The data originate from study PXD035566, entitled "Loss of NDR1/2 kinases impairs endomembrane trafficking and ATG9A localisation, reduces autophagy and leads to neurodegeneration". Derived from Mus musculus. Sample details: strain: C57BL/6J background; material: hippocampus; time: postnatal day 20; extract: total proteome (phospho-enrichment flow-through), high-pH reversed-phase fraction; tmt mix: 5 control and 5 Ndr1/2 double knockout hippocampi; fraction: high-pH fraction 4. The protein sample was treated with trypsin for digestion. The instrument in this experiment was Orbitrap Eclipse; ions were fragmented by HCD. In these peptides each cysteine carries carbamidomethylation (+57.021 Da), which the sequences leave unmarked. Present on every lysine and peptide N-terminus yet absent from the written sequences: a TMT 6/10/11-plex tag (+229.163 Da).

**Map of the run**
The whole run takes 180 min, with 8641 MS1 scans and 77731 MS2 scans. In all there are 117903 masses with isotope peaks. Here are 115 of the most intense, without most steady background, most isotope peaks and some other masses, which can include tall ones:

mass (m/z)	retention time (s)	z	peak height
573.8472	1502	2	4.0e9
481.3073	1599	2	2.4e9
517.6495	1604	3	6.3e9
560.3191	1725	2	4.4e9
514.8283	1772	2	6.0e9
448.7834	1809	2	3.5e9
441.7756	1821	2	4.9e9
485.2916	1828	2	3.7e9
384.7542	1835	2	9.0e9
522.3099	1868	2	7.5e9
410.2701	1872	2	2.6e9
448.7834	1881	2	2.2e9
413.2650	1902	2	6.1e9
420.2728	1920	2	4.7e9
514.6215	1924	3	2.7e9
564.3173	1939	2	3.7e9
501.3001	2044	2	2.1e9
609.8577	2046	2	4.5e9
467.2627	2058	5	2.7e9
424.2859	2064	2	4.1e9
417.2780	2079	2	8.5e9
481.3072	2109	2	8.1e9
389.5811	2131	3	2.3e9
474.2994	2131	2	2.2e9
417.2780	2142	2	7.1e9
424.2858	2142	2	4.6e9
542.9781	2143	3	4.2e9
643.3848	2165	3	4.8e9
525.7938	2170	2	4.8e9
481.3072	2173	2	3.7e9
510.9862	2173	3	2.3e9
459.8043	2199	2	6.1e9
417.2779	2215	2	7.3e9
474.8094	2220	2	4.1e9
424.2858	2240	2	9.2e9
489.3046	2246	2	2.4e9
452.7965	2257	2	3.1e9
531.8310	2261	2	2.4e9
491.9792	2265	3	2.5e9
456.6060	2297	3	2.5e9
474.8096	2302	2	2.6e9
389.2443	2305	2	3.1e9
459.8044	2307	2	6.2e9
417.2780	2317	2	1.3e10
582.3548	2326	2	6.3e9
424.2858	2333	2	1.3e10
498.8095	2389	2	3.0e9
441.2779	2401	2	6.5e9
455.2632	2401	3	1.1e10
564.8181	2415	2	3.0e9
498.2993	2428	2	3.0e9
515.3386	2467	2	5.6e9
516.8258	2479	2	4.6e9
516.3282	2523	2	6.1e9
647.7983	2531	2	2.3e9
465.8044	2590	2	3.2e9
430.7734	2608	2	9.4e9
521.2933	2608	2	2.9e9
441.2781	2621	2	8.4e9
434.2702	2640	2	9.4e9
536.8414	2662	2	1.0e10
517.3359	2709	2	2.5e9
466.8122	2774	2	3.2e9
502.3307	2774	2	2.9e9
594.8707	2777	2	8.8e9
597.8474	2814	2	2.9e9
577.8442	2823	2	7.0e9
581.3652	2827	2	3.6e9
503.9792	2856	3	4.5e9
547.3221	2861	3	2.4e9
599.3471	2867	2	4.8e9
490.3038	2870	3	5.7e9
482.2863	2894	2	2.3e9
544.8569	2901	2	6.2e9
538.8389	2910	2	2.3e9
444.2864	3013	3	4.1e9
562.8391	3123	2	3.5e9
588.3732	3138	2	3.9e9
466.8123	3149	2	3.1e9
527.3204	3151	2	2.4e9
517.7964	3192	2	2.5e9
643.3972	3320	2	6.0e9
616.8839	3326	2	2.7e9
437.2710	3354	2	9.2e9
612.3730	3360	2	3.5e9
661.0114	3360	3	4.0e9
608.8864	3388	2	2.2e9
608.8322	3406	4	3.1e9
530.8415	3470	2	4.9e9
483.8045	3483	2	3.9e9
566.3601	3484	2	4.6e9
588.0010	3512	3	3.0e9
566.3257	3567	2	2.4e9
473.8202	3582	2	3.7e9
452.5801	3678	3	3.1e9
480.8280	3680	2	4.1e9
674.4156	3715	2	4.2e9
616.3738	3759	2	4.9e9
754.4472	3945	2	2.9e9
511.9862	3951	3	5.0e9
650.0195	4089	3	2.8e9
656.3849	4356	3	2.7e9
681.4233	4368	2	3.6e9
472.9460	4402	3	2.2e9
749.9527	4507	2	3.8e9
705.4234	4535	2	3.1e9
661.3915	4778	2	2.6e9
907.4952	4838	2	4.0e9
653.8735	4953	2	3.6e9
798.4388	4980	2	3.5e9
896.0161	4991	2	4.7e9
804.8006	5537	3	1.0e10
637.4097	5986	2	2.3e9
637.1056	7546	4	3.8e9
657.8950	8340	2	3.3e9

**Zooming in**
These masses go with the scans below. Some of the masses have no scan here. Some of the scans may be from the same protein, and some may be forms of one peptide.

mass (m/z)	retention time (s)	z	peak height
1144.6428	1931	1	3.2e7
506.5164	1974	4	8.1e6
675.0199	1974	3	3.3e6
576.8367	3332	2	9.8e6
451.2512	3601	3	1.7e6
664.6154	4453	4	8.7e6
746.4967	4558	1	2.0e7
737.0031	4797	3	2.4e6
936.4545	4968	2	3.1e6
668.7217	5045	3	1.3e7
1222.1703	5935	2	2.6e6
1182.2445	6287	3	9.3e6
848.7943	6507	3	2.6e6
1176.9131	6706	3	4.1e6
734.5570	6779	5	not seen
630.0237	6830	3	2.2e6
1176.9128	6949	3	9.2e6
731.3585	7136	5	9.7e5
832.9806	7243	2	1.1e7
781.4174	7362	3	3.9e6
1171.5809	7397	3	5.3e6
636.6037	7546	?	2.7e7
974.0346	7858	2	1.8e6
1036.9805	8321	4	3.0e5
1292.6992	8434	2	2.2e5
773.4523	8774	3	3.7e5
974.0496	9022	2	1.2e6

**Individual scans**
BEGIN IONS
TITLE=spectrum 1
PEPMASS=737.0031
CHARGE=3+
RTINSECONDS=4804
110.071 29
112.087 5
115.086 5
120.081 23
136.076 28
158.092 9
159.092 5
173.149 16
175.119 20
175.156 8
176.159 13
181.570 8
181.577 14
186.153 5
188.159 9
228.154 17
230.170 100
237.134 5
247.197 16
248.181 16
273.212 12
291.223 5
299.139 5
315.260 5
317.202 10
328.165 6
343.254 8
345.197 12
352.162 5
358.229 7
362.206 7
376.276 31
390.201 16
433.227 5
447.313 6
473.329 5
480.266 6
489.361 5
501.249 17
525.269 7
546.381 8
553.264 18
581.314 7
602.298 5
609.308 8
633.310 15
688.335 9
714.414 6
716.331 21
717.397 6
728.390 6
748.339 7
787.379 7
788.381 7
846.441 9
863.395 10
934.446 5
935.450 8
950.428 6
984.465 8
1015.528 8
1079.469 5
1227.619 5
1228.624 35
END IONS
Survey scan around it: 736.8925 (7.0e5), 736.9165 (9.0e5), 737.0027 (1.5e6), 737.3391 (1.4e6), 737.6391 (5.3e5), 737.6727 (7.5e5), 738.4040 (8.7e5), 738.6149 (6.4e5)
Best candidate: CYYFSEEPRDWNTGR, almost certain
From: C-type lectin domain family 2 member L (Clec2l, P0C7M9)
Ion assignments:
  230.170 whole tag
  136.076 Imm-Y
  120.081 Imm-F
  716.331 b3
  175.119 y1
  553.264 b2
  501.249 y8(2+)
  390.201 b1
  633.310 y5
  863.395 b4
  688.335 a3
  158.092 y1-17
  984.465 y8-17
  748.339 y6
  525.269 a2
  362.206 a1
  950.428 b5
  1079.469 b6
  159.092 Imm-W
  112.087 Imm-R-17

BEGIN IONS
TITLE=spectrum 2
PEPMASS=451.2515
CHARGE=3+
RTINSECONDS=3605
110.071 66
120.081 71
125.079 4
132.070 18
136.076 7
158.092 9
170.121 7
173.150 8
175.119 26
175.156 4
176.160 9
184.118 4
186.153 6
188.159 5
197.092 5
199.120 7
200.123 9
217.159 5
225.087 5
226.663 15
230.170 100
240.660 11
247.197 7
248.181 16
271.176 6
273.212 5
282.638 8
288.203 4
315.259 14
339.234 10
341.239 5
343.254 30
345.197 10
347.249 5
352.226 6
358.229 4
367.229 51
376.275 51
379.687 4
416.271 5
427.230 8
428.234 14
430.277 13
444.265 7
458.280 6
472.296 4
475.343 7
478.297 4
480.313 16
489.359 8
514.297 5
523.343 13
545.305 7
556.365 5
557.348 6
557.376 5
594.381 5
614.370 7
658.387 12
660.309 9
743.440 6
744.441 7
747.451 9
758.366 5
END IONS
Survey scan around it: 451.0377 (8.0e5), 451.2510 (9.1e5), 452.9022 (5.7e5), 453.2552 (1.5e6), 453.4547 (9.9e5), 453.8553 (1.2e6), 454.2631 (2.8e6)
Best candidate: HFEDAFK, almost certain
From: Nuclear valosin-containing protein-like (Nvl, Q9DBY8)
Ion assignments:
  230.170 whole tag
  120.081 Imm-F
  110.071 Imm-H
  367.229 b1
  376.275 y1
  523.343 y2
  339.234 a1
  514.297 b2
  594.381 y3
  758.366 b4
  184.118 b1(2+)
  379.687 b4(2+)

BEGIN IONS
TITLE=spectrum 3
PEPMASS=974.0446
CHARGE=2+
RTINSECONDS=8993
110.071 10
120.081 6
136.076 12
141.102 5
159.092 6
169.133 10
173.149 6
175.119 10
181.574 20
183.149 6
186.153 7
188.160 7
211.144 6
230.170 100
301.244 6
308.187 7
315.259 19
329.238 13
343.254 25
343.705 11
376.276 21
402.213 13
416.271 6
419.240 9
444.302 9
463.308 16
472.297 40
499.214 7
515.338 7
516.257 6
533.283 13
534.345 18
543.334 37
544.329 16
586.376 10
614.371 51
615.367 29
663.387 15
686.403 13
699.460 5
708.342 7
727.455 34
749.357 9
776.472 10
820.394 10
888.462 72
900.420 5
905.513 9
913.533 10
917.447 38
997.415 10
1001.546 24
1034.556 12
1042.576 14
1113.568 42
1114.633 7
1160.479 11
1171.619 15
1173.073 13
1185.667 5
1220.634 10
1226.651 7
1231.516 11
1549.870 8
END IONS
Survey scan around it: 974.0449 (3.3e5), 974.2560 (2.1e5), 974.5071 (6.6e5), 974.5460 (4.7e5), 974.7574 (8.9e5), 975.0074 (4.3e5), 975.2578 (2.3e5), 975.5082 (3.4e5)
Best candidate: IEAALWEEIEASK, almost certain
From: Large ribosomal subunit protein bL19m (Mrpl19, Q9D338)
Ion assignments:
  230.170 whole tag
  614.371 b4
  472.297 b2
  543.334 b3
  727.455 b5
  343.254 b1
  376.276 y1
  315.259 a1
  534.345 y3
  463.308 y2
  663.387 y4
  1171.619 b8
  1042.576 b7
  1034.556 y7
  913.533 b6
  1220.634 y8
  586.376 a4
  776.472 y5
  444.302 a2
  905.513 y6
  515.338 a3
  159.092 Imm-W
  699.460 a5
Probably mixed in: VSQAASDLLAYCEAHVREDPLIIPVPASENPFR, charge 4, m/z 974.26; its peaks: y1 175.119, b2 416.271, y3 419.240, y4 533.283, b3 544.329, b4 615.367, b5 686.403, y6 749.357, y7 820.394, b7 888.462, y8 917.447, b8 1001.546, y10 1113.568, b9 1114.633, b10 1185.667, y11 1226.651, y14 1549.870

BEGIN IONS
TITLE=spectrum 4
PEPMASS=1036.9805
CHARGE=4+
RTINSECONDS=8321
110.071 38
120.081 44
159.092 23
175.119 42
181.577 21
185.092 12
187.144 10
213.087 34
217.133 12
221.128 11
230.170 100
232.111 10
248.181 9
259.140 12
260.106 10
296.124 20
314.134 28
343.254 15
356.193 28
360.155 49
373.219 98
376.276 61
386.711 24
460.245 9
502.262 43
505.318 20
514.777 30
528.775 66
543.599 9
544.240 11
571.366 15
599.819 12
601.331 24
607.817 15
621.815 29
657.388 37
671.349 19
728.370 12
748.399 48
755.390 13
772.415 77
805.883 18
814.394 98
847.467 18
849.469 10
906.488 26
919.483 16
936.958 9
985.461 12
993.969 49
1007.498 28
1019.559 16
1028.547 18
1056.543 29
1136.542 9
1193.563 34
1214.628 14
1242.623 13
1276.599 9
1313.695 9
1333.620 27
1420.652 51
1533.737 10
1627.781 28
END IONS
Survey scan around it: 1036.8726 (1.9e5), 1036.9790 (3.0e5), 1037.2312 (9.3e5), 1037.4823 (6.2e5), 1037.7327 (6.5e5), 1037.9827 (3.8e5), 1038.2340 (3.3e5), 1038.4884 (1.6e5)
Best candidate: RVGDDFHWVNGDPFDPDTFTISGM[Oxidation]GECVFVEPTR, almost certain
From: C-type lectin domain family 2 member L (Clec2l, P0C7M9)
Ion assignments:
  230.170 whole tag
  814.394 b12(2+)
  373.219 y3
  772.415 b5
  528.775 b7(2+)
  1420.652 y13-64
  993.969 b15(2+)
  360.155 int. DPF
  748.399 y6
  120.081 Imm-F
  502.262 y4
  175.119 y1
  110.071 Imm-H
  657.388 b4
  1193.563 y10
  213.087 int. DP
  1056.543 b7
  621.815 b8(2+)
  356.193 y3-17
  1007.498 y8
  314.134 int. PDT
  1627.781 b12
  1333.620 y12-64
  386.711 b5(2+)
  601.331 y5
  159.092 Imm-W
  296.124 int. PDT-18
  671.349 b9(2+)
  805.883 b12-17(2+)
  1028.547 a7
  847.467 y7
  919.483 b6
  1214.628 a8
  1242.623 b8
  755.390 b5-17
  259.140 y2-17
  185.092 int. DP-28
  985.461 b15-17(2+)
  728.370 b10(2+)
  1533.737 y14-64
  260.106 int. CV
  232.111 int. CV-28
  1136.542 y9
  460.245 b6(2+)
  1276.599 y11-64

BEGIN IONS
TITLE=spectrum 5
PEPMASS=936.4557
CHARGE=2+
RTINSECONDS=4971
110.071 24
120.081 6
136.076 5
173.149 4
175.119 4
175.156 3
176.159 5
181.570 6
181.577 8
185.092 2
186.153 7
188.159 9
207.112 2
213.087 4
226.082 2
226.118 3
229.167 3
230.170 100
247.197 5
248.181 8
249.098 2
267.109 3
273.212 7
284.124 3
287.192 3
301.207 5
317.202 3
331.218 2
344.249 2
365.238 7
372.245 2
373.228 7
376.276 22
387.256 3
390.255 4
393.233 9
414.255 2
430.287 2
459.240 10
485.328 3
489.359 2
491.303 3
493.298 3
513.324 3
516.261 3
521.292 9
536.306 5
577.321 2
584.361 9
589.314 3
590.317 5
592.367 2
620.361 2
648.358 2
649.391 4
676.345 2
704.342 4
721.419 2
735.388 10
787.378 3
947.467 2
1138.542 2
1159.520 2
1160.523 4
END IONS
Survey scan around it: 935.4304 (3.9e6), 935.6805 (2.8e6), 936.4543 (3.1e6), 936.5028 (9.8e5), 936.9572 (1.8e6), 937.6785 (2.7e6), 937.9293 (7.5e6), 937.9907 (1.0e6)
Best candidate: GGDGTSM[Oxidation]WADLCK, highly likely
From: Complement C1q-like protein 2 (C1ql2, Q8CFR0) (or a close relative)
Ion assignments:
  230.170 whole tag
  376.276 y1
  459.240 b3
  536.306 y2
  649.391 y3
  704.342 b6
  787.378 b7-64
  287.192 b1
  516.261 b4
  1159.520 b10-64
  676.345 a6

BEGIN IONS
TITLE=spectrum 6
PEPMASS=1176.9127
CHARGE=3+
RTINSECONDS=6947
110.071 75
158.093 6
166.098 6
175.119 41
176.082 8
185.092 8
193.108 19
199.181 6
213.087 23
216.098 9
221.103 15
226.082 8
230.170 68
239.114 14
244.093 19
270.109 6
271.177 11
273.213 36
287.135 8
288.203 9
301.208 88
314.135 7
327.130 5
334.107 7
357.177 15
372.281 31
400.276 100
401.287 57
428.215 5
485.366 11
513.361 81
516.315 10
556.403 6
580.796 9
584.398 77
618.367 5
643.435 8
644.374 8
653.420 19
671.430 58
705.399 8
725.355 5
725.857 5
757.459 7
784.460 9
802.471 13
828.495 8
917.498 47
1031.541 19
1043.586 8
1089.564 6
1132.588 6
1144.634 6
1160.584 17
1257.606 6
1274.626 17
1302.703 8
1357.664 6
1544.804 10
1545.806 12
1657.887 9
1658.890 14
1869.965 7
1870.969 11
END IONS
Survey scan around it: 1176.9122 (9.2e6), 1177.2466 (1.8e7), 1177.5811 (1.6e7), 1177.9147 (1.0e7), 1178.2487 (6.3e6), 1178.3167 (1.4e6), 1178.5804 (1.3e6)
Best candidate: AVLASMDNENM[Oxidation]HTPDIGGQGTTSQAIQDIIR, almost certain
From: Isocitrate dehydrogenase [NAD] subunit gamma 1, mitochondrial (Idh3g, P70404)
Ion assignments:
  400.276 b2
  301.208 b1
  513.361 b3
  584.398 b4
  110.071 Imm-H
  230.170 whole tag
  671.430 b5
  401.287 y3
  917.498 b7
  175.119 y1
  273.213 a1
  372.281 a2
  213.087 int. PD
  653.420 b5-18
  1031.541 b8
  244.093 int. NE
  1160.584 b9
  1274.626 b10
  221.103 int. HT-18
  357.177 int. IQD
  1658.890 y16 M+1
  239.114 int. HT
  802.471 b6
  1545.806 y15 M+1
  271.177 y2-17
  485.366 a3
  1870.969 y18 M+1
  1544.804 y15
  516.315 y4
  288.203 y2
  1657.887 y16
  216.098 int. SQ
  784.460 b6-18
  828.495 y7
  1043.586 y9
  643.435 a5
  1302.703 y12
  287.135 int. QGT
  226.082 int. NE-18
  644.374 y5
  185.092 int. PD-28
  314.135 int. TPD
  1869.965 y18
  334.107 int. SMD
  757.459 y6
  1357.664 b11-64
  1132.588 a9
  1144.634 y10
  158.093 y1-17
  556.403 a4
  1257.606 b10-17
  428.215 int. AIQD

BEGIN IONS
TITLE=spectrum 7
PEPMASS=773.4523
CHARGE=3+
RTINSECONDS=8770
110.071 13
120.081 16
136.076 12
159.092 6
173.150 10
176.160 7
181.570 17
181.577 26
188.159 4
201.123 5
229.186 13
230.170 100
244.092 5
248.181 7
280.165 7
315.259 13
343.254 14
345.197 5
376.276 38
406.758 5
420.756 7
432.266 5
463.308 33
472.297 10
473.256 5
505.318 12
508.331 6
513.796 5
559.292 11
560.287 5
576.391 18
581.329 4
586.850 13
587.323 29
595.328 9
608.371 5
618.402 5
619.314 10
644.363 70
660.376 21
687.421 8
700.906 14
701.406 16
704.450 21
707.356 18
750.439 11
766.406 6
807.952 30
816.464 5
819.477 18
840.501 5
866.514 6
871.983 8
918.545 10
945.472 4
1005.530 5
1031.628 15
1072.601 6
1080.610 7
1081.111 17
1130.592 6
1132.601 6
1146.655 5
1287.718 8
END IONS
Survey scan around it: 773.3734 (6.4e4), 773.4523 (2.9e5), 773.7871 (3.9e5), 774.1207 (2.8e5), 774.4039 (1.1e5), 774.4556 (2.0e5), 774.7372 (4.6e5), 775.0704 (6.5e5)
Best candidate: LEDKVEDLVDQLSK, almost certain
From: Thyroid hormone receptor interactor 11 (Trip11, B2RY51)
Ion assignments:
  230.170 whole tag
  644.363 b7(2+)
  376.276 y1
  463.308 y2
  807.952 b10(2+)
  587.323 b3
  704.450 y4
  576.391 y3
  819.477 y5
  701.406 int. EDKV
  1031.628 y7
  343.254 b1
  700.906 b8(2+)
  586.850 b6(2+)
  315.259 a1
  750.439 b9(2+)
  918.545 y6
  472.297 b2
  871.983 b11(2+)
  687.421 y4-17
  1287.718 b7
  866.514 y11(2+)
  201.123 int. LS
  1146.655 y8
  244.092 int. DQ

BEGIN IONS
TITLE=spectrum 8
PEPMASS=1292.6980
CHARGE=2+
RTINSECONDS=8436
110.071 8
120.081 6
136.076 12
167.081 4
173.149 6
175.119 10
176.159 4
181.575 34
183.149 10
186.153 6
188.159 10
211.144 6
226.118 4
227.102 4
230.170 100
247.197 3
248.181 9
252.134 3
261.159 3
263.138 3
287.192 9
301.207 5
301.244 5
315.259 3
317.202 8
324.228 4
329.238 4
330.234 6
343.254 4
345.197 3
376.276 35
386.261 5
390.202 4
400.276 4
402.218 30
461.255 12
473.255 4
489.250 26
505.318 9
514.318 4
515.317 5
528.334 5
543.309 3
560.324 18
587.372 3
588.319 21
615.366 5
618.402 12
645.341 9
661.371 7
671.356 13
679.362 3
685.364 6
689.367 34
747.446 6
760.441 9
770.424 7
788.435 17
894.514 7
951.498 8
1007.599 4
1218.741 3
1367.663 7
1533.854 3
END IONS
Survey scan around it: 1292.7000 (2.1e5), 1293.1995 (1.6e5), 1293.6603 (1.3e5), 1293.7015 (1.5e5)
Best candidate: GDSVTVYTSGGNPILFELEK, almost certain
From: Eukaryotic translation initiation factor 2D (Eif2d, Q61211)
Ion assignments:
  230.170 whole tag
  376.276 y1
  689.367 b5
  402.218 b2
  489.250 b3
  588.319 b4
  560.324 a4
  788.435 b6
  671.356 b5-18
  461.255 a3
  136.076 Imm-Y
  618.402 y3
  183.149 int. PI-28
  287.192 b1
  505.318 y2
  760.441 a6
  951.498 b7
  894.514 y5
  661.371 a5
  770.424 b6-18
  1367.663 b12
  211.144 int. PI
  120.081 Imm-F
  747.446 y4
  390.202 int. LFE
  324.228 int. PIL
  1007.599 y6
  261.159 int. LF
  263.138 int. VY

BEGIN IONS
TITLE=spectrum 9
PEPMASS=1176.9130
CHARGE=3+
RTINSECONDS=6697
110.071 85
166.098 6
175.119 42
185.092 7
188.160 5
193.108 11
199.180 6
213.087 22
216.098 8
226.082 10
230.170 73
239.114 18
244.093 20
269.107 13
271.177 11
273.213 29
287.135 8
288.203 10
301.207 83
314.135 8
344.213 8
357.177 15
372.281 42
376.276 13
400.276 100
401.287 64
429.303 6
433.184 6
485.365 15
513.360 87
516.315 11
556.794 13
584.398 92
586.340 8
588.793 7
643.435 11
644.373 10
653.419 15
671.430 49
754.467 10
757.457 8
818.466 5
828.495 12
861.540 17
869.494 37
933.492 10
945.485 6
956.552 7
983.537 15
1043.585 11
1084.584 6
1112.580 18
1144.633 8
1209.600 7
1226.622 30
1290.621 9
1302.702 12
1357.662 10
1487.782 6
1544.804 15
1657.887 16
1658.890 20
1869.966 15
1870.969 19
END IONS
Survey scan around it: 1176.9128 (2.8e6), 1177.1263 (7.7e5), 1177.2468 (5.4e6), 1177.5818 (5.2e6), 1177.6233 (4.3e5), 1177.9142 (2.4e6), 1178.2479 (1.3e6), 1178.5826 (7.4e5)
The same precursor as scan 6, but 4 min earlier. A modification may sit on another residue here, which would move the fragments between the two sites. The peaks in common include that scan's y6, y7, y9, y10, y12, y15, y16 and y18.
Best candidate: AVLASM[Oxidation]DNENMHTPDIGGQGTTSQAIQDIIR, almost certain
From: Isocitrate dehydrogenase [NAD] subunit gamma 1, mitochondrial (Idh3g, P70404)
Ion assignments:
  400.276 b2
  584.398 b4
  513.360 b3
  110.071 Imm-H
  301.207 b1
  230.170 whole tag
  401.287 y3
  671.430 b5
  372.281 a2
  175.119 y1
  869.494 b7-64
  1226.622 b10-64
  273.213 a1
  213.087 int. PD
  244.093 int. NE
  1658.890 y16 M+1
  1870.969 y18 M+1
  239.114 int. HT
  1112.580 b9-64
  1657.887 y16
  1544.804 y15
  485.365 a3
  983.537 b8-64
  653.419 b5-18
  357.177 int. IQD
  1869.966 y18
  269.107 int. MH
  1302.702 y12
  828.495 y7
  516.315 y4
  271.177 y2-17
  1043.585 y9
  643.435 a5
  288.203 y2
  933.492 b7
  644.373 y5
  226.082 int. NE-18
  1357.662 b11-64
  754.467 b6-64
  1290.621 b10
  1144.633 y10
  314.135 int. TPD
  757.457 y6
  216.098 int. SQ
  287.135 int. QGT
  185.092 int. PD-28
  956.552 y8
  1487.782 y14
  818.466 b6

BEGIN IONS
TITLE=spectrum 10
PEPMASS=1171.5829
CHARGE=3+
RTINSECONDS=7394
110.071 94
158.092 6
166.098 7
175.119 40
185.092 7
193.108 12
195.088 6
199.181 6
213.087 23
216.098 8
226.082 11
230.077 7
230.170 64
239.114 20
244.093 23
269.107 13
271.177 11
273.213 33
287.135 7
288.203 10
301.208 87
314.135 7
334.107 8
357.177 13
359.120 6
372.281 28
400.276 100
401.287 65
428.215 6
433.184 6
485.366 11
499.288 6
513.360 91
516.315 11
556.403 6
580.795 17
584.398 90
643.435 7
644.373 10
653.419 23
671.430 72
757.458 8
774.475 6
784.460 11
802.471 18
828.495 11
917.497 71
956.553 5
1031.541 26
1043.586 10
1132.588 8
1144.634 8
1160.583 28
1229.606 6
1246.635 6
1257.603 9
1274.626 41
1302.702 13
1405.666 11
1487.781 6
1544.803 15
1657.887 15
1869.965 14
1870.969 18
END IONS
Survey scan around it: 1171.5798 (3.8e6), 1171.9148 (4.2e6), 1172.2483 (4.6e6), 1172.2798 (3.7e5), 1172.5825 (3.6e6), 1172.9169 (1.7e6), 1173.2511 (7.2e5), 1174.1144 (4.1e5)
Compared with scan 6, the neutral mass is about 15.99 Da lighter. The peaks in common include scan 6's y6, y7, y9, y10, y12, y15, y16 and y18.
Best candidate: AVLASMDNENMHTPDIGGQGTTSQAIQDIIR, almost certain
From: Isocitrate dehydrogenase [NAD] subunit gamma 1, mitochondrial (Idh3g, P70404)
Ion assignments:
  400.276 b2
  110.071 Imm-H
  513.360 b3
  584.398 b4
  301.208 b1
  671.430 b5
  917.497 b7
  401.287 y3
  230.170 whole tag
  1274.626 b10
  175.119 y1
  273.213 a1
  1160.583 b9
  372.281 a2
  1031.541 b8
  244.093 int. NE
  213.087 int. PD
  653.419 b5-18
  239.114 int. HT
  1870.969 y18 M+1
  802.471 b6
  1544.803 y15
  1657.887 y16
  1869.965 y18
  357.177 int. IQD
  269.107 int. MH
  1302.702 y12
  1405.666 b11
  784.460 b6-18
  226.082 int. NE-18
  271.177 y2-17
  828.495 y7
  516.315 y4
  485.366 a3
  288.203 y2
  1043.586 y9
  644.373 y5
  1257.603 b10-17
  757.458 y6
  216.098 int. SQ
  1144.634 y10
  1132.588 a9
  334.107 int. SMD
  643.435 a5
  314.135 int. TPD
  230.077 int. DN
  287.135 int. QGT
  185.092 int. PD-28
  428.215 int. AIQD
  499.288 y4-17
  1246.635 a10
  556.403 a4
  1487.781 y14
  158.092 y1-17
  774.475 a6
  359.120 int. DNE
  956.553 y8

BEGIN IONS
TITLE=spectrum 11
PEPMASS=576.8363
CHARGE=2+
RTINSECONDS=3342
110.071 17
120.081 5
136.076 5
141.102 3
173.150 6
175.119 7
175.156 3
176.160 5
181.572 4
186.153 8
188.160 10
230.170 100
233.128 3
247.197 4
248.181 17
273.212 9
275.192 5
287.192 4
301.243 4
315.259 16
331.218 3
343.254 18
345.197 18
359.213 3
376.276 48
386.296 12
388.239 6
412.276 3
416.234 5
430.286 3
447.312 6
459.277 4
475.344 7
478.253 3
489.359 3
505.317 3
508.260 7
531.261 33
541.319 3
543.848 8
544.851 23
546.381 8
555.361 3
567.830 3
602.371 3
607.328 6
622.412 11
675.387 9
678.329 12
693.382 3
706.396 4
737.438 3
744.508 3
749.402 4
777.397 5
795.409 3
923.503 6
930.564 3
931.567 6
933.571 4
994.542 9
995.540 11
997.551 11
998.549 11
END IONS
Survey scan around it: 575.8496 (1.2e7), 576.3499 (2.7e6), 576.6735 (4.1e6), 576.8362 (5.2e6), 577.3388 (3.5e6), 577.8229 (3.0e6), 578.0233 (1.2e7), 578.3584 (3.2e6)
Best candidate: unassigned

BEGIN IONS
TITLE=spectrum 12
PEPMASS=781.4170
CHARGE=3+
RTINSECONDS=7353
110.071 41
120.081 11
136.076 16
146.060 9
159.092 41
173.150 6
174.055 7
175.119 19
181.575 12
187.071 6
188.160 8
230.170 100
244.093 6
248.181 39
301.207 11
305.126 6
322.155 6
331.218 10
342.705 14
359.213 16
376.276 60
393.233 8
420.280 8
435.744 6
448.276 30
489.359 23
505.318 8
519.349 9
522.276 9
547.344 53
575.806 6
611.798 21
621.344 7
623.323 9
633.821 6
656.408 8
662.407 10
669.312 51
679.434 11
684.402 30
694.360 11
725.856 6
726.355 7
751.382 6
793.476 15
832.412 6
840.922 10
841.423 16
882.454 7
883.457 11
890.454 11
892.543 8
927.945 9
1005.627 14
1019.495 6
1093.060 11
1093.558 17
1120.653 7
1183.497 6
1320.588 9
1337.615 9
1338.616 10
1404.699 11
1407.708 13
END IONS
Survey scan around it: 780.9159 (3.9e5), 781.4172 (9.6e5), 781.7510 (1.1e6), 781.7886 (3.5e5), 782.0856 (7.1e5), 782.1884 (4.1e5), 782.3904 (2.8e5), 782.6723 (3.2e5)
Best candidate: EYTAGREADDIVNW[Trp->Kynurenin]LK, highly likely
From: Protein disulfide-isomerase (P4hb, P09103)
Ion assignments:
  230.170 whole tag
  376.276 y1
  669.312 b10(2+)
  159.092 Imm-W
  489.359 y2
  611.798 b9(2+)
  136.076 Imm-Y
  359.213 b1
  793.476 y4
  1005.627 y6
  694.360 b4
  890.454 b6-17
  679.434 y3
  1338.616 b10 M+1
  662.407 y3-17
  331.218 a1
  623.323 b3
  1320.588 b10-17
  1337.615 b10
  522.276 b2
  892.543 y5
  1120.653 y7
  726.355 b11(2+) M+1
  832.412 b13(2+)
  751.382 b5
  1019.495 b7-17
  725.856 b11(2+)

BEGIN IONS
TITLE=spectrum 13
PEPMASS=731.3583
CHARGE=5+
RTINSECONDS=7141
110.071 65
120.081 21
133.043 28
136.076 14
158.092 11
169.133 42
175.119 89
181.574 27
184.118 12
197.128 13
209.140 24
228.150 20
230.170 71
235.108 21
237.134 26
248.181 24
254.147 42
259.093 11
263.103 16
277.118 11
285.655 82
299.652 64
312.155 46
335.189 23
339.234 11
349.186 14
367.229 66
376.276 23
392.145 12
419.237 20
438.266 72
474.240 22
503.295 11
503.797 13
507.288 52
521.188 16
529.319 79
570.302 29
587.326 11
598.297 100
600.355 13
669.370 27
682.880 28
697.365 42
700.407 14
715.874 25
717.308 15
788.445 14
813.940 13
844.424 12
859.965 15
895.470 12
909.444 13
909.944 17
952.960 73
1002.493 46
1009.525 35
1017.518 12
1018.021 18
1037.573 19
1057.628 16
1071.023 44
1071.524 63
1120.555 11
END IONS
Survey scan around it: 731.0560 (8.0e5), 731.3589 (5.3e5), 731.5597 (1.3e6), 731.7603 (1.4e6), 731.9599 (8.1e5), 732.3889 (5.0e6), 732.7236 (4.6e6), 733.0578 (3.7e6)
Best candidate: HACVPVDFEEVHVSSNADEEDIRNAIMAIR, highly likely
From: Isocitrate dehydrogenase [NAD] subunit gamma 1, mitochondrial (Idh3g, P70404)
Ion assignments:
  598.297 b3
  175.119 y1
  529.319 y9(2+)
  952.960 y17(2+)
  438.266 b2
  230.170 whole tag
  367.229 b1
  110.071 Imm-H
  299.652 b3(2+)
  1071.524 y19(2+) M+1
  312.155 int. PVD
  1002.493 y18(2+)
  1071.023 y19(2+)
  169.133 int. VP-28
  697.365 b4
  570.302 a3
  133.043 Imm-C(cam)
  669.370 a4
  237.134 int. VH
  715.874 y12(2+)
  209.140 int. VH-28
  235.108 int. DF-28
  120.081 Imm-F
  909.944 y16(2+) M+1
  1057.628 y9
  521.188 int. DFEE
  263.103 int. DF
  717.308 int. PVDFEE
  788.445 y7
  349.186 b4(2+)
  909.444 y16(2+)
  197.128 int. VP
  392.145 int. DFE
  184.118 b1(2+)
  259.093 int. EE
  277.118 int. FE
  339.234 a1
  158.092 y1-17
  1120.555 y20(2+)

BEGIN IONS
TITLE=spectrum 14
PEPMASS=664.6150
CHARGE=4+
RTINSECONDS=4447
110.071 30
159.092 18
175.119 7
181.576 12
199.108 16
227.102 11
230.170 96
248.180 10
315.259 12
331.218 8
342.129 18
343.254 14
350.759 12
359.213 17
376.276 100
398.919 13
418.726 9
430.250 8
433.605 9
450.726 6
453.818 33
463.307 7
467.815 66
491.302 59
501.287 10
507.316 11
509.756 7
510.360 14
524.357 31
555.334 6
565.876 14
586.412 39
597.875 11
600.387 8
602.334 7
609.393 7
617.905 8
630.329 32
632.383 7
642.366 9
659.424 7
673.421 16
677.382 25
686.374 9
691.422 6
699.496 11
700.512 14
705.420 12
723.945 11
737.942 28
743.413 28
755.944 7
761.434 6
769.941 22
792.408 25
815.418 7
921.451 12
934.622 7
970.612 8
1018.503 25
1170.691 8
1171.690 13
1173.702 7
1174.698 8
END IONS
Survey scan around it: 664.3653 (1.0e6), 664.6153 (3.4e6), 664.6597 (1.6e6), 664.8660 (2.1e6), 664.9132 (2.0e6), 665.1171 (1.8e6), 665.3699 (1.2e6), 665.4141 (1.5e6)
Best candidate: IKPHLM[Oxidation]SQEVPEDWDK, almost certain
From: Protein disulfide-isomerase (P4hb, P09103)
Ion assignments:
  376.276 y1
  230.170 whole tag
  467.815 b4(2+)
  491.302 y2
  524.357 b5(2+)
  110.071 Imm-H
  677.382 y3
  792.408 y4
  1018.503 y6
  769.941 b9(2+)
  342.129 int. PED
  159.092 Imm-W
  199.108 int. PE-28
  343.254 b1
  700.512 b2
  398.919 b6(3+)
  921.451 y5
  350.759 b2(2+)
  315.259 a1
  705.420 b8(2+)
  227.102 int. PE
  597.875 b6(2+)
  934.622 b4
  509.756 y6(2+)
  632.383 b7-18(2+)
  761.434 b9-17(2+)

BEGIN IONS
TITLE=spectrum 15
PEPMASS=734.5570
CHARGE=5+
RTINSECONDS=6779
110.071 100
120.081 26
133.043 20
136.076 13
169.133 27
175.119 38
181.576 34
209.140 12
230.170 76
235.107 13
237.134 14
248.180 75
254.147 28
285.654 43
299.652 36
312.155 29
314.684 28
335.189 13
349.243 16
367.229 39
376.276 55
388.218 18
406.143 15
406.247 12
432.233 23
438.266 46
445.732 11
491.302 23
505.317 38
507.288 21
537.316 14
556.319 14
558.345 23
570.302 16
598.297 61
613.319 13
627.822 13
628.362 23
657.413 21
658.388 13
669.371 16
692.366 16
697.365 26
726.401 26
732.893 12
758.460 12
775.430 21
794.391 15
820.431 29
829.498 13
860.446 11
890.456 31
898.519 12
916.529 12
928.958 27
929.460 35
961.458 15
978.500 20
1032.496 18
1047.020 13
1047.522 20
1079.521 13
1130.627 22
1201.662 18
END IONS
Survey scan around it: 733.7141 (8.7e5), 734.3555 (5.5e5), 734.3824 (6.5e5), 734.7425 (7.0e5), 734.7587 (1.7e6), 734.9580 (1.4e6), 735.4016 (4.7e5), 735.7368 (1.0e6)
Relative to scan 13, this peptide measures about 15.99 Da heavier. The peaks in common include that scan's b1, b2, b3, b3(2+), b4 and y1. Shifted by that mass, divided by the ion's charge: that scan's y9(2+) to 537.316.
Best candidate: HACVPVDFEEVHVSSNADEEDIRNAIM[Oxidation]AIR, about even
From: Isocitrate dehydrogenase [NAD] subunit gamma 1, mitochondrial (Idh3g, P70404), if the peptide is right
Ion assignments:
  110.071 Imm-H
  230.170 whole tag
  598.297 b3
  438.266 b2
  367.229 b1
  505.317 y9-64(2+)
  175.119 y1
  299.652 b3(2+)
  312.155 int. PVD
  697.365 b4
  120.081 Imm-F
  133.043 Imm-C(cam)
  570.302 a3
  669.371 a4
  537.316 y9(2+)

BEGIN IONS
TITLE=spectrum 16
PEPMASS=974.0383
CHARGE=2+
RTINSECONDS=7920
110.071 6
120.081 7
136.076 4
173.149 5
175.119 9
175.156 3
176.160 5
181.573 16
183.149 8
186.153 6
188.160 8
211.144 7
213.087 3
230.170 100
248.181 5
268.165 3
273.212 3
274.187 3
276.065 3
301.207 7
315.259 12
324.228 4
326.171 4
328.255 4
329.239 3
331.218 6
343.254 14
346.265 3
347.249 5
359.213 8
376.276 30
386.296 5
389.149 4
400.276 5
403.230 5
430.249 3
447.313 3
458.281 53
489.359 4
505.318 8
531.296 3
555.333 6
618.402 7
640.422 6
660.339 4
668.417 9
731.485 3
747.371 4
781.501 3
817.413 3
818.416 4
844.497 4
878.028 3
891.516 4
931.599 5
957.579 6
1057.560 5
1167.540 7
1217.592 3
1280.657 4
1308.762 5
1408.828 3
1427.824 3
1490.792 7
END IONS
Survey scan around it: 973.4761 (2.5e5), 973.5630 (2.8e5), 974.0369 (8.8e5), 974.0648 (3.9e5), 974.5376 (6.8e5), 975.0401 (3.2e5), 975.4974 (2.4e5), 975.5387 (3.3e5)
Best candidate: LDPILCDCILEK, almost certain
From: Eukaryotic translation initiation factor 2D (Eif2d, Q61211)
Ion assignments:
  230.170 whole tag
  458.281 b2
  376.276 y1
  343.254 b1
  315.259 a1
  668.417 b4
  505.318 y2
  618.402 y3
  640.422 a4
  555.333 b3
  891.516 y5
  324.228 int. PIL
  326.171 int. DPI
  389.149 int. LCD
  781.501 b5
  731.485 y4

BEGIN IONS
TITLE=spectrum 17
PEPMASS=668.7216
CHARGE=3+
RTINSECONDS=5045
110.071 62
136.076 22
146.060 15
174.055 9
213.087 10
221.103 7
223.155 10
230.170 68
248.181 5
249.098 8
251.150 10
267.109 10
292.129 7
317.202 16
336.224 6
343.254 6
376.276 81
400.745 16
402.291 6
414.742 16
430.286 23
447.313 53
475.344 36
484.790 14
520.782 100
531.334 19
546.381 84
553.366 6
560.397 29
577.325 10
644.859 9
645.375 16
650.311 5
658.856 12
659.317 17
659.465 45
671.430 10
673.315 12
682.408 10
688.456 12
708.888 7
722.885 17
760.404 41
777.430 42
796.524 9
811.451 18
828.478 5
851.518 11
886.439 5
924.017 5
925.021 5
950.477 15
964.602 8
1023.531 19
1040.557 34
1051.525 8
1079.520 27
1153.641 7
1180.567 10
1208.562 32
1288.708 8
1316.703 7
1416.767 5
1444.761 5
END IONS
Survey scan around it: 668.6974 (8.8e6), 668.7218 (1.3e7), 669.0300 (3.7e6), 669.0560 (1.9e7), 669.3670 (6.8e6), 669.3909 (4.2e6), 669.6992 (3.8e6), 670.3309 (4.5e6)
Best candidate: LAREEPDIYQIAK, almost certain
From: Tight junction protein 1 (Tjp1, P39447)
Ion assignments:
  520.782 b7(2+)
  376.276 y1
  230.170 whole tag
  447.313 y2
  1040.557 b7
  560.397 y3
  430.286 y2-17
  136.076 Imm-Y
  1023.531 b7-17
  811.451 b5-17
  722.885 b10(2+)
  414.742 b5(2+)
  688.456 y4
  658.856 b9(2+)
  851.518 y5
  213.087 int. PD
  671.430 y4-17
  682.408 b4-17
  577.325 b8(2+)
  644.859 y9-17(2+)
  1288.708 y9-17
  964.602 y6
  1153.641 b8
  708.888 y10-18(2+)
  1316.703 b9
  292.129 int. YQ
  343.254 b1
  553.366 b3-17
  1444.761 b10
  828.478 b5
  1416.767 y10-18

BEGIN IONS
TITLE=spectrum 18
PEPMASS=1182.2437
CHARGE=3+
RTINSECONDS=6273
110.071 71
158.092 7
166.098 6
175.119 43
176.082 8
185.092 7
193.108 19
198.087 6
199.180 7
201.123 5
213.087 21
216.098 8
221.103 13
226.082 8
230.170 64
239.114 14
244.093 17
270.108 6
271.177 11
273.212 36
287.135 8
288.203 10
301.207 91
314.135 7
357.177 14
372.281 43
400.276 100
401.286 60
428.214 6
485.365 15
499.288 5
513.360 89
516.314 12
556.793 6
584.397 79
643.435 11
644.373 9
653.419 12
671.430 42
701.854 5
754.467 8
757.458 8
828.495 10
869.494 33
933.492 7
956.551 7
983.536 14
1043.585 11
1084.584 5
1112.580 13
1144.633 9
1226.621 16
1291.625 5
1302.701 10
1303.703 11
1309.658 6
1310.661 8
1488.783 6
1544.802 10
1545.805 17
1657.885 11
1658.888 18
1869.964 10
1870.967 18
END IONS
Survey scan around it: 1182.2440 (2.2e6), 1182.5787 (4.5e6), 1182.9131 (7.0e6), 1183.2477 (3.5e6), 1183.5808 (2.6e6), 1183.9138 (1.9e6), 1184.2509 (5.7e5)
Compared with scan 9, this peptide measures about 15.99 Da heavier. Recurring here: that scan's y7, y8, y9, y10, y12, y15, y16 and y18.
Best candidate: AVLASM[Oxidation]DNENM[Oxidation]HTPDIGGQGTTSQAIQDIIR, almost certain
From: Isocitrate dehydrogenase [NAD] subunit gamma 1, mitochondrial (Idh3g, P70404)
Ion assignments:
  400.276 b2
  301.207 b1
  513.360 b3
  584.397 b4
  110.071 Imm-H
  230.170 whole tag
  401.286 y3
  175.119 y1
  372.281 a2
  671.430 b5
  273.212 a1
  869.494 b7-64
  213.087 int. PD
  1870.967 y18 M+1
  1658.888 y16 M+1
  244.093 int. NE
  1545.805 y15 M+1
  1226.621 b10-64
  485.365 a3
  239.114 int. HT
  357.177 int. IQD
  983.536 b8-64
  221.103 int. HT-18
  1112.580 b9-64
  516.314 y4
  653.419 b5-18
  271.177 y2-17
  1303.703 y12 M+1
  643.435 a5
  1657.885 y16
  1043.585 y9
  1544.802 y15
  288.203 y2
  1302.701 y12
  1869.964 y18
  828.495 y7
  644.373 y5
  1144.633 y10
  754.467 b6-64
  216.098 int. SQ
  757.458 y6
  287.135 int. QGT
  226.082 int. NE-18
  314.135 int. TPD
  158.092 y1-17
  933.492 b7
  185.092 int. PD-28
  956.551 y8
  198.087 int. SQ-18
  428.214 int. AIQD
  499.288 y4-17

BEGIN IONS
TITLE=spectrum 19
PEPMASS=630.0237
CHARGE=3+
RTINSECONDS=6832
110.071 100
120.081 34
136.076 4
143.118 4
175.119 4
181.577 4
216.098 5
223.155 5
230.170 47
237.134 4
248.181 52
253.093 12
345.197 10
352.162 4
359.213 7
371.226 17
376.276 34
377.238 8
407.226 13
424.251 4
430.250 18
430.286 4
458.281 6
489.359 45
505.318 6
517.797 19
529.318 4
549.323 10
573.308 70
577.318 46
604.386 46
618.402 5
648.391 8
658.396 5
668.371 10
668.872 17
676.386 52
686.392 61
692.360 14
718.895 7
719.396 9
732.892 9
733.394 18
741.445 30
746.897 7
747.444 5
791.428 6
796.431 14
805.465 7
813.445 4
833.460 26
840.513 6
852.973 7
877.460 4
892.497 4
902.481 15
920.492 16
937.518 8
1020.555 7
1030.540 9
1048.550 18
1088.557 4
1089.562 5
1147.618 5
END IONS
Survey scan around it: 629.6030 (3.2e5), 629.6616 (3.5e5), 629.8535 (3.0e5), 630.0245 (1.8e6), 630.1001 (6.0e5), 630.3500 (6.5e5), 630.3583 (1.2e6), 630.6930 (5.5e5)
Best candidate: DLDLFSQVHDLK, almost certain
From: Thyroid hormone receptor interactor 11 (Trip11, B2RY51)
Ion assignments:
  110.071 Imm-H
  573.308 b3
  686.392 b4
  230.170 whole tag
  604.386 y3
  489.359 y2
  376.276 y1
  120.081 Imm-F
  741.445 y4
  833.460 b5
  1048.550 b7
  371.226 y4(2+)
  920.492 b6
  902.481 b6-18
  253.093 int. HD
  345.197 b1
  1030.540 b7-18
  805.465 a5
  1020.555 a7
  458.281 b2
  840.513 y5
  1147.618 b8
  658.396 a4
  216.098 int. SQ
  237.134 int. VH
  892.497 a6
  352.162 int. VHD
  430.286 a2

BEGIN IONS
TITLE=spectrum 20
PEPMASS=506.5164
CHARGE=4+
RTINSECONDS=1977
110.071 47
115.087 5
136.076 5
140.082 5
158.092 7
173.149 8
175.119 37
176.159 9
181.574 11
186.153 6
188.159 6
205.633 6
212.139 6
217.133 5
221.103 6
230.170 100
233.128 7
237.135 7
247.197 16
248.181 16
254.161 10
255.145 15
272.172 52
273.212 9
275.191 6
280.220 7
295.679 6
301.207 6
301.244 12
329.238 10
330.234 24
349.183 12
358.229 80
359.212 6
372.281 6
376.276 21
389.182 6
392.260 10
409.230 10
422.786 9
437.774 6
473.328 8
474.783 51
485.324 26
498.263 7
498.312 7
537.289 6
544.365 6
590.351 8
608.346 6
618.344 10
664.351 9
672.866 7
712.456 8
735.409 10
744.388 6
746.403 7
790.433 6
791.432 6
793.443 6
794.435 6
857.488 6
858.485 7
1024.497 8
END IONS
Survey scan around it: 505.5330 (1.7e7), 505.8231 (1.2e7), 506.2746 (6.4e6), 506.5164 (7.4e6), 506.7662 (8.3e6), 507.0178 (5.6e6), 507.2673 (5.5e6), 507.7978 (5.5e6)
Best candidate: QPYQPRPFENQHPR, almost certain
From: Tight junction protein 1 (Tjp1, P39447)
Ion assignments:
  230.170 whole tag
  358.229 b1
  272.172 y2
  110.071 Imm-H
  175.119 y1
  330.234 a1
  255.145 y2-17
  618.344 b3
  409.230 y3
  254.161 y2-18
  590.351 a3
  1024.497 y8
  158.092 y1-17
  746.403 b4
  389.182 int. PYQ
  537.289 y4
  136.076 Imm-Y

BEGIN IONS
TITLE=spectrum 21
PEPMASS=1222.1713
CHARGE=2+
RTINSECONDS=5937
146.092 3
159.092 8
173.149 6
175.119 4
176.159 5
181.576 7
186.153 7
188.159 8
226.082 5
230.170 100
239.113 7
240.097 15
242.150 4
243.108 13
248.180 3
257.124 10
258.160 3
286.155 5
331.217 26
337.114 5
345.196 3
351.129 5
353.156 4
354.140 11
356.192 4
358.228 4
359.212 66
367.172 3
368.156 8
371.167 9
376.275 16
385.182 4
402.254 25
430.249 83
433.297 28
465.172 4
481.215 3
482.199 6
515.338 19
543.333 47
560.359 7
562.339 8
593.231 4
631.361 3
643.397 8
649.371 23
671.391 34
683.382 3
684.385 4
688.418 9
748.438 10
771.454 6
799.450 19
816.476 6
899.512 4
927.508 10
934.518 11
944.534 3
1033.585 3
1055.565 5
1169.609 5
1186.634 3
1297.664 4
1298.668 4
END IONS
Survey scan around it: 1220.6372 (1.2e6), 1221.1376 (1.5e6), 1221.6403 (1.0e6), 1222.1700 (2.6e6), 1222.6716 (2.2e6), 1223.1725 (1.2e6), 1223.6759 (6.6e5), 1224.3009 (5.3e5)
Best candidate: EAIQQQQNQLVWVSEGK, almost certain
From: Tight junction protein 1 (Tjp1, P39447)
Ion assignments:
  230.170 whole tag
  430.249 b2
  359.212 b1
  543.333 b3
  671.391 b4
  433.297 y2
  331.217 a1
  402.254 a2
  649.371 y4
  799.450 b5
  515.338 a3
  376.275 y1
  243.108 int. QN
  934.518 y6
  927.508 b6
  257.124 int. QQ
  748.438 y5
  371.167 int. QQN
  562.339 y3
  159.092 Imm-W
  643.397 a4
  771.454 a5
  1169.609 b8
  1055.565 b7
  286.155 int. VW
  899.512 a6
  356.192 int. NQL
  242.150 int. IQ
  1298.668 b9 M+1
  1297.664 b9
  385.182 int. QQQ
  631.361 y4-18
  1033.585 y7
  258.160 int. VW-28

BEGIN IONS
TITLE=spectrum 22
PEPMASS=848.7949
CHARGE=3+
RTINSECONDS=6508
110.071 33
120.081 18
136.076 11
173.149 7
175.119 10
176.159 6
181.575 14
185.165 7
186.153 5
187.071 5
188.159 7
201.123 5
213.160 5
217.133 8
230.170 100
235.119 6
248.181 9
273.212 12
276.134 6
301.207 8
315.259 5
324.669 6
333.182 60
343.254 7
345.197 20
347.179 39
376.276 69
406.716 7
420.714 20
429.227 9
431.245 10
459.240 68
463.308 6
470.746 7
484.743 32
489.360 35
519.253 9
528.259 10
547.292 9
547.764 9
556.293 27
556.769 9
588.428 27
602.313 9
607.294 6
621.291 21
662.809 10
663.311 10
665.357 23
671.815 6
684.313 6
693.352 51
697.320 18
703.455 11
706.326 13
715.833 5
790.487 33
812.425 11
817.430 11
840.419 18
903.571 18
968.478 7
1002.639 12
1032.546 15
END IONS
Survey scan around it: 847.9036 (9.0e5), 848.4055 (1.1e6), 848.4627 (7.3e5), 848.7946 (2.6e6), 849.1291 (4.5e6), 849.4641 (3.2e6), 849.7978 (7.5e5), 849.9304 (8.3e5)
Best candidate: DNPHFQSGETSIVISDVLK, almost certain
From: Tight junction protein 1 (Tjp1, P39447)
Ion assignments:
  230.170 whole tag
  376.276 y1
  459.240 b2
  693.352 b4
  347.179 b4(2+)
  489.360 y2
  110.071 Imm-H
  790.487 y5
  484.743 b6(2+)
  556.293 b3
  588.428 y3
  665.357 a4
  621.291 b9(2+)
  345.197 b1
  420.714 b5(2+)
  903.571 y6
  120.081 Imm-F
  840.419 b5
  706.326 b11-18(2+)
  1002.639 y7
  703.455 y4
  812.425 a5
  528.259 b7(2+)
  663.311 b10-18(2+) M+1
  662.809 b10-18(2+)
  431.245 a2
  556.769 b8(2+)
  519.253 b7-18(2+)
  547.764 b8-18(2+)
  185.165 int. IV-28
  968.478 b6
  276.134 int. FQ
  235.119 int. PH
  671.815 b10(2+)
  187.071 int. GE
  201.123 int. SI
  213.160 int. IV

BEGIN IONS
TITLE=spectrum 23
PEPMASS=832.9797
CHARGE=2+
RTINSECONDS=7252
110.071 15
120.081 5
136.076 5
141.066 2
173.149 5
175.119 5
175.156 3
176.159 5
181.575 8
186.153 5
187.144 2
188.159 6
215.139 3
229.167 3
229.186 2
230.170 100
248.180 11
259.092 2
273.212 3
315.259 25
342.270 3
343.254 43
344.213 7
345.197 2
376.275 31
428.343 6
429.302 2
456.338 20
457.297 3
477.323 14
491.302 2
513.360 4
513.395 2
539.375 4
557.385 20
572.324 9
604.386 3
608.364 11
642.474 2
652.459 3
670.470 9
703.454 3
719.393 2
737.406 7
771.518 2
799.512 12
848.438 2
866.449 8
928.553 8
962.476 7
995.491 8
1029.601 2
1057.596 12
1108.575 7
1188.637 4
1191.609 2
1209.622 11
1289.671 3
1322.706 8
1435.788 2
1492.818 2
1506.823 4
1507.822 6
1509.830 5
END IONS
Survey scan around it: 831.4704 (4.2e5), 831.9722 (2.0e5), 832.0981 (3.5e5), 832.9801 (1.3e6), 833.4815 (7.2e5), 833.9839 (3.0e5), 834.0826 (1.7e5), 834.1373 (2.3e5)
Best candidate: LITLEEEMTK, almost certain
From: Protein disulfide-isomerase (P4hb, P09103)
Ion assignments:
  230.170 whole tag
  343.254 b1
  376.275 y1
  315.259 a1
  456.338 b2
  557.385 b3
  477.323 y2
  1057.596 b7
  799.512 b5
  1209.622 y8
  608.364 y3
  670.470 b4
  928.553 b6
  995.491 y6
  1322.706 y9
  866.449 y5
  1108.575 y7
  737.406 y4
  428.343 a2
  539.375 b3-18
  1188.637 b8
  215.139 int. IT
  652.459 b4-18
  1029.601 a7
  642.474 a4
  259.092 int. EE
  719.393 y4-18
  771.518 a5
  187.144 int. IT-28
  1191.609 y8-18
  848.438 y5-18
Probably mixed in: NLDFQDVLDK, charge 2, m/z 832.97; its peaks: b2 457.297, y2 491.302, b3 572.324, y3 604.386, y4 703.454, b6 962.476

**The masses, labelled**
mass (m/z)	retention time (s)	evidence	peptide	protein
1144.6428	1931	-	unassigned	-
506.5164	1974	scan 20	QPYQPRPFENQHPR	Tjp1
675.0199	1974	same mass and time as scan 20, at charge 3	QPYQPRPFENQHPR	Tjp1
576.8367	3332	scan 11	unassigned	-
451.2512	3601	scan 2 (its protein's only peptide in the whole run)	HFEDAFK	Nvl (rests on one peptide)
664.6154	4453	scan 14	IKPHLM[Oxidation]SQEVPEDWDK	P4hb
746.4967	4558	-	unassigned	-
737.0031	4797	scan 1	CYYFSEEPRDWNTGR	Clec2l
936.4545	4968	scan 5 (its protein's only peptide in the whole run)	GGDGTSM[Oxidation]WADLCK	C1ql2 (or a close relative) (rests on one peptide)
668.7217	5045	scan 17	LAREEPDIYQIAK	Tjp1
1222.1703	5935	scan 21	EAIQQQQNQLVWVSEGK	Tjp1
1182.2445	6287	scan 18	AVLASM[Oxidation]DNENM[Oxidation]HTPDIGGQGTTSQAIQDIIR	Idh3g
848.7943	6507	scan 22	DNPHFQSGETSIVISDVLK	Tjp1
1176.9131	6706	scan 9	AVLASM[Oxidation]DNENMHTPDIGGQGTTSQAIQDIIR	Idh3g
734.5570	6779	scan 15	HACVPVDFEEVHVSSNADEEDIRNAIM[Oxidation]AIR (uncertain)	Idh3g, if the peptide is right
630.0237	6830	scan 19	DLDLFSQVHDLK	Trip11
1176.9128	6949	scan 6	AVLASMDNENM[Oxidation]HTPDIGGQGTTSQAIQDIIR	Idh3g
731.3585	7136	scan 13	HACVPVDFEEVHVSSNADEEDIRNAIMAIR	Idh3g
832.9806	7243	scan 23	LITLEEEMTK	P4hb
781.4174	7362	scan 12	EYTAGREADDIVNW[Trp->Kynurenin]LK	P4hb
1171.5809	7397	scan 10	AVLASMDNENMHTPDIGGQGTTSQAIQDIIR	Idh3g
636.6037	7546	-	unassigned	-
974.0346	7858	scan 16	LDPILCDCILEK	Eif2d
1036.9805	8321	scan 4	RVGDDFHWVNGDPFDPDTFTISGM[Oxidation]GECVFVEPTR	Clec2l
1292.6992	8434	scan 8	GDSVTVYTSGGNPILFELEK	Eif2d
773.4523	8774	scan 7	LEDKVEDLVDQLSK	Trip11
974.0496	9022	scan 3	IEAALWEEIEASK	Mrpl19

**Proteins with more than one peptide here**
- Scans 1 and 4: 2 peptides of C-type lectin domain family 2 member L (Clec2l, P0C7M9). These scans cover residues 108-122 and 158-191 of its 211 residues.
- Scans 6, 9, 10, 13 and 18: 2 peptides of Isocitrate dehydrogenase [NAD] subunit gamma 1, mitochondrial (Idh3g, P70404). These scans cover residues 79-108 and 351-381 of its 393 residues. Scan 15 may belong here too.
- Scans 7 and 19: 2 peptides of Thyroid hormone receptor interactor 11 (Trip11, B2RY51). These scans cover residues 462-473 and 581-594 of its 1976 residues.
- Scans 8 and 16: 2 peptides of Eukaryotic translation initiation factor 2D (Eif2d, Q61211). These scans cover residues 58-77 and 422-433 of its 570 residues.
- Scans 12, 14 and 23: 3 peptides of Protein disulfide-isomerase (P4hb, P09103). These scans cover residues 117-132, 319-328 and 353-368 of its 509 residues.
- Scans 17, 20, 21 and 22: 4 peptides of Tight junction protein 1 (Tjp1, P39447). These scans cover residues 43-61, 661-673, 788-804 and 1098-1111 of its 1745 residues.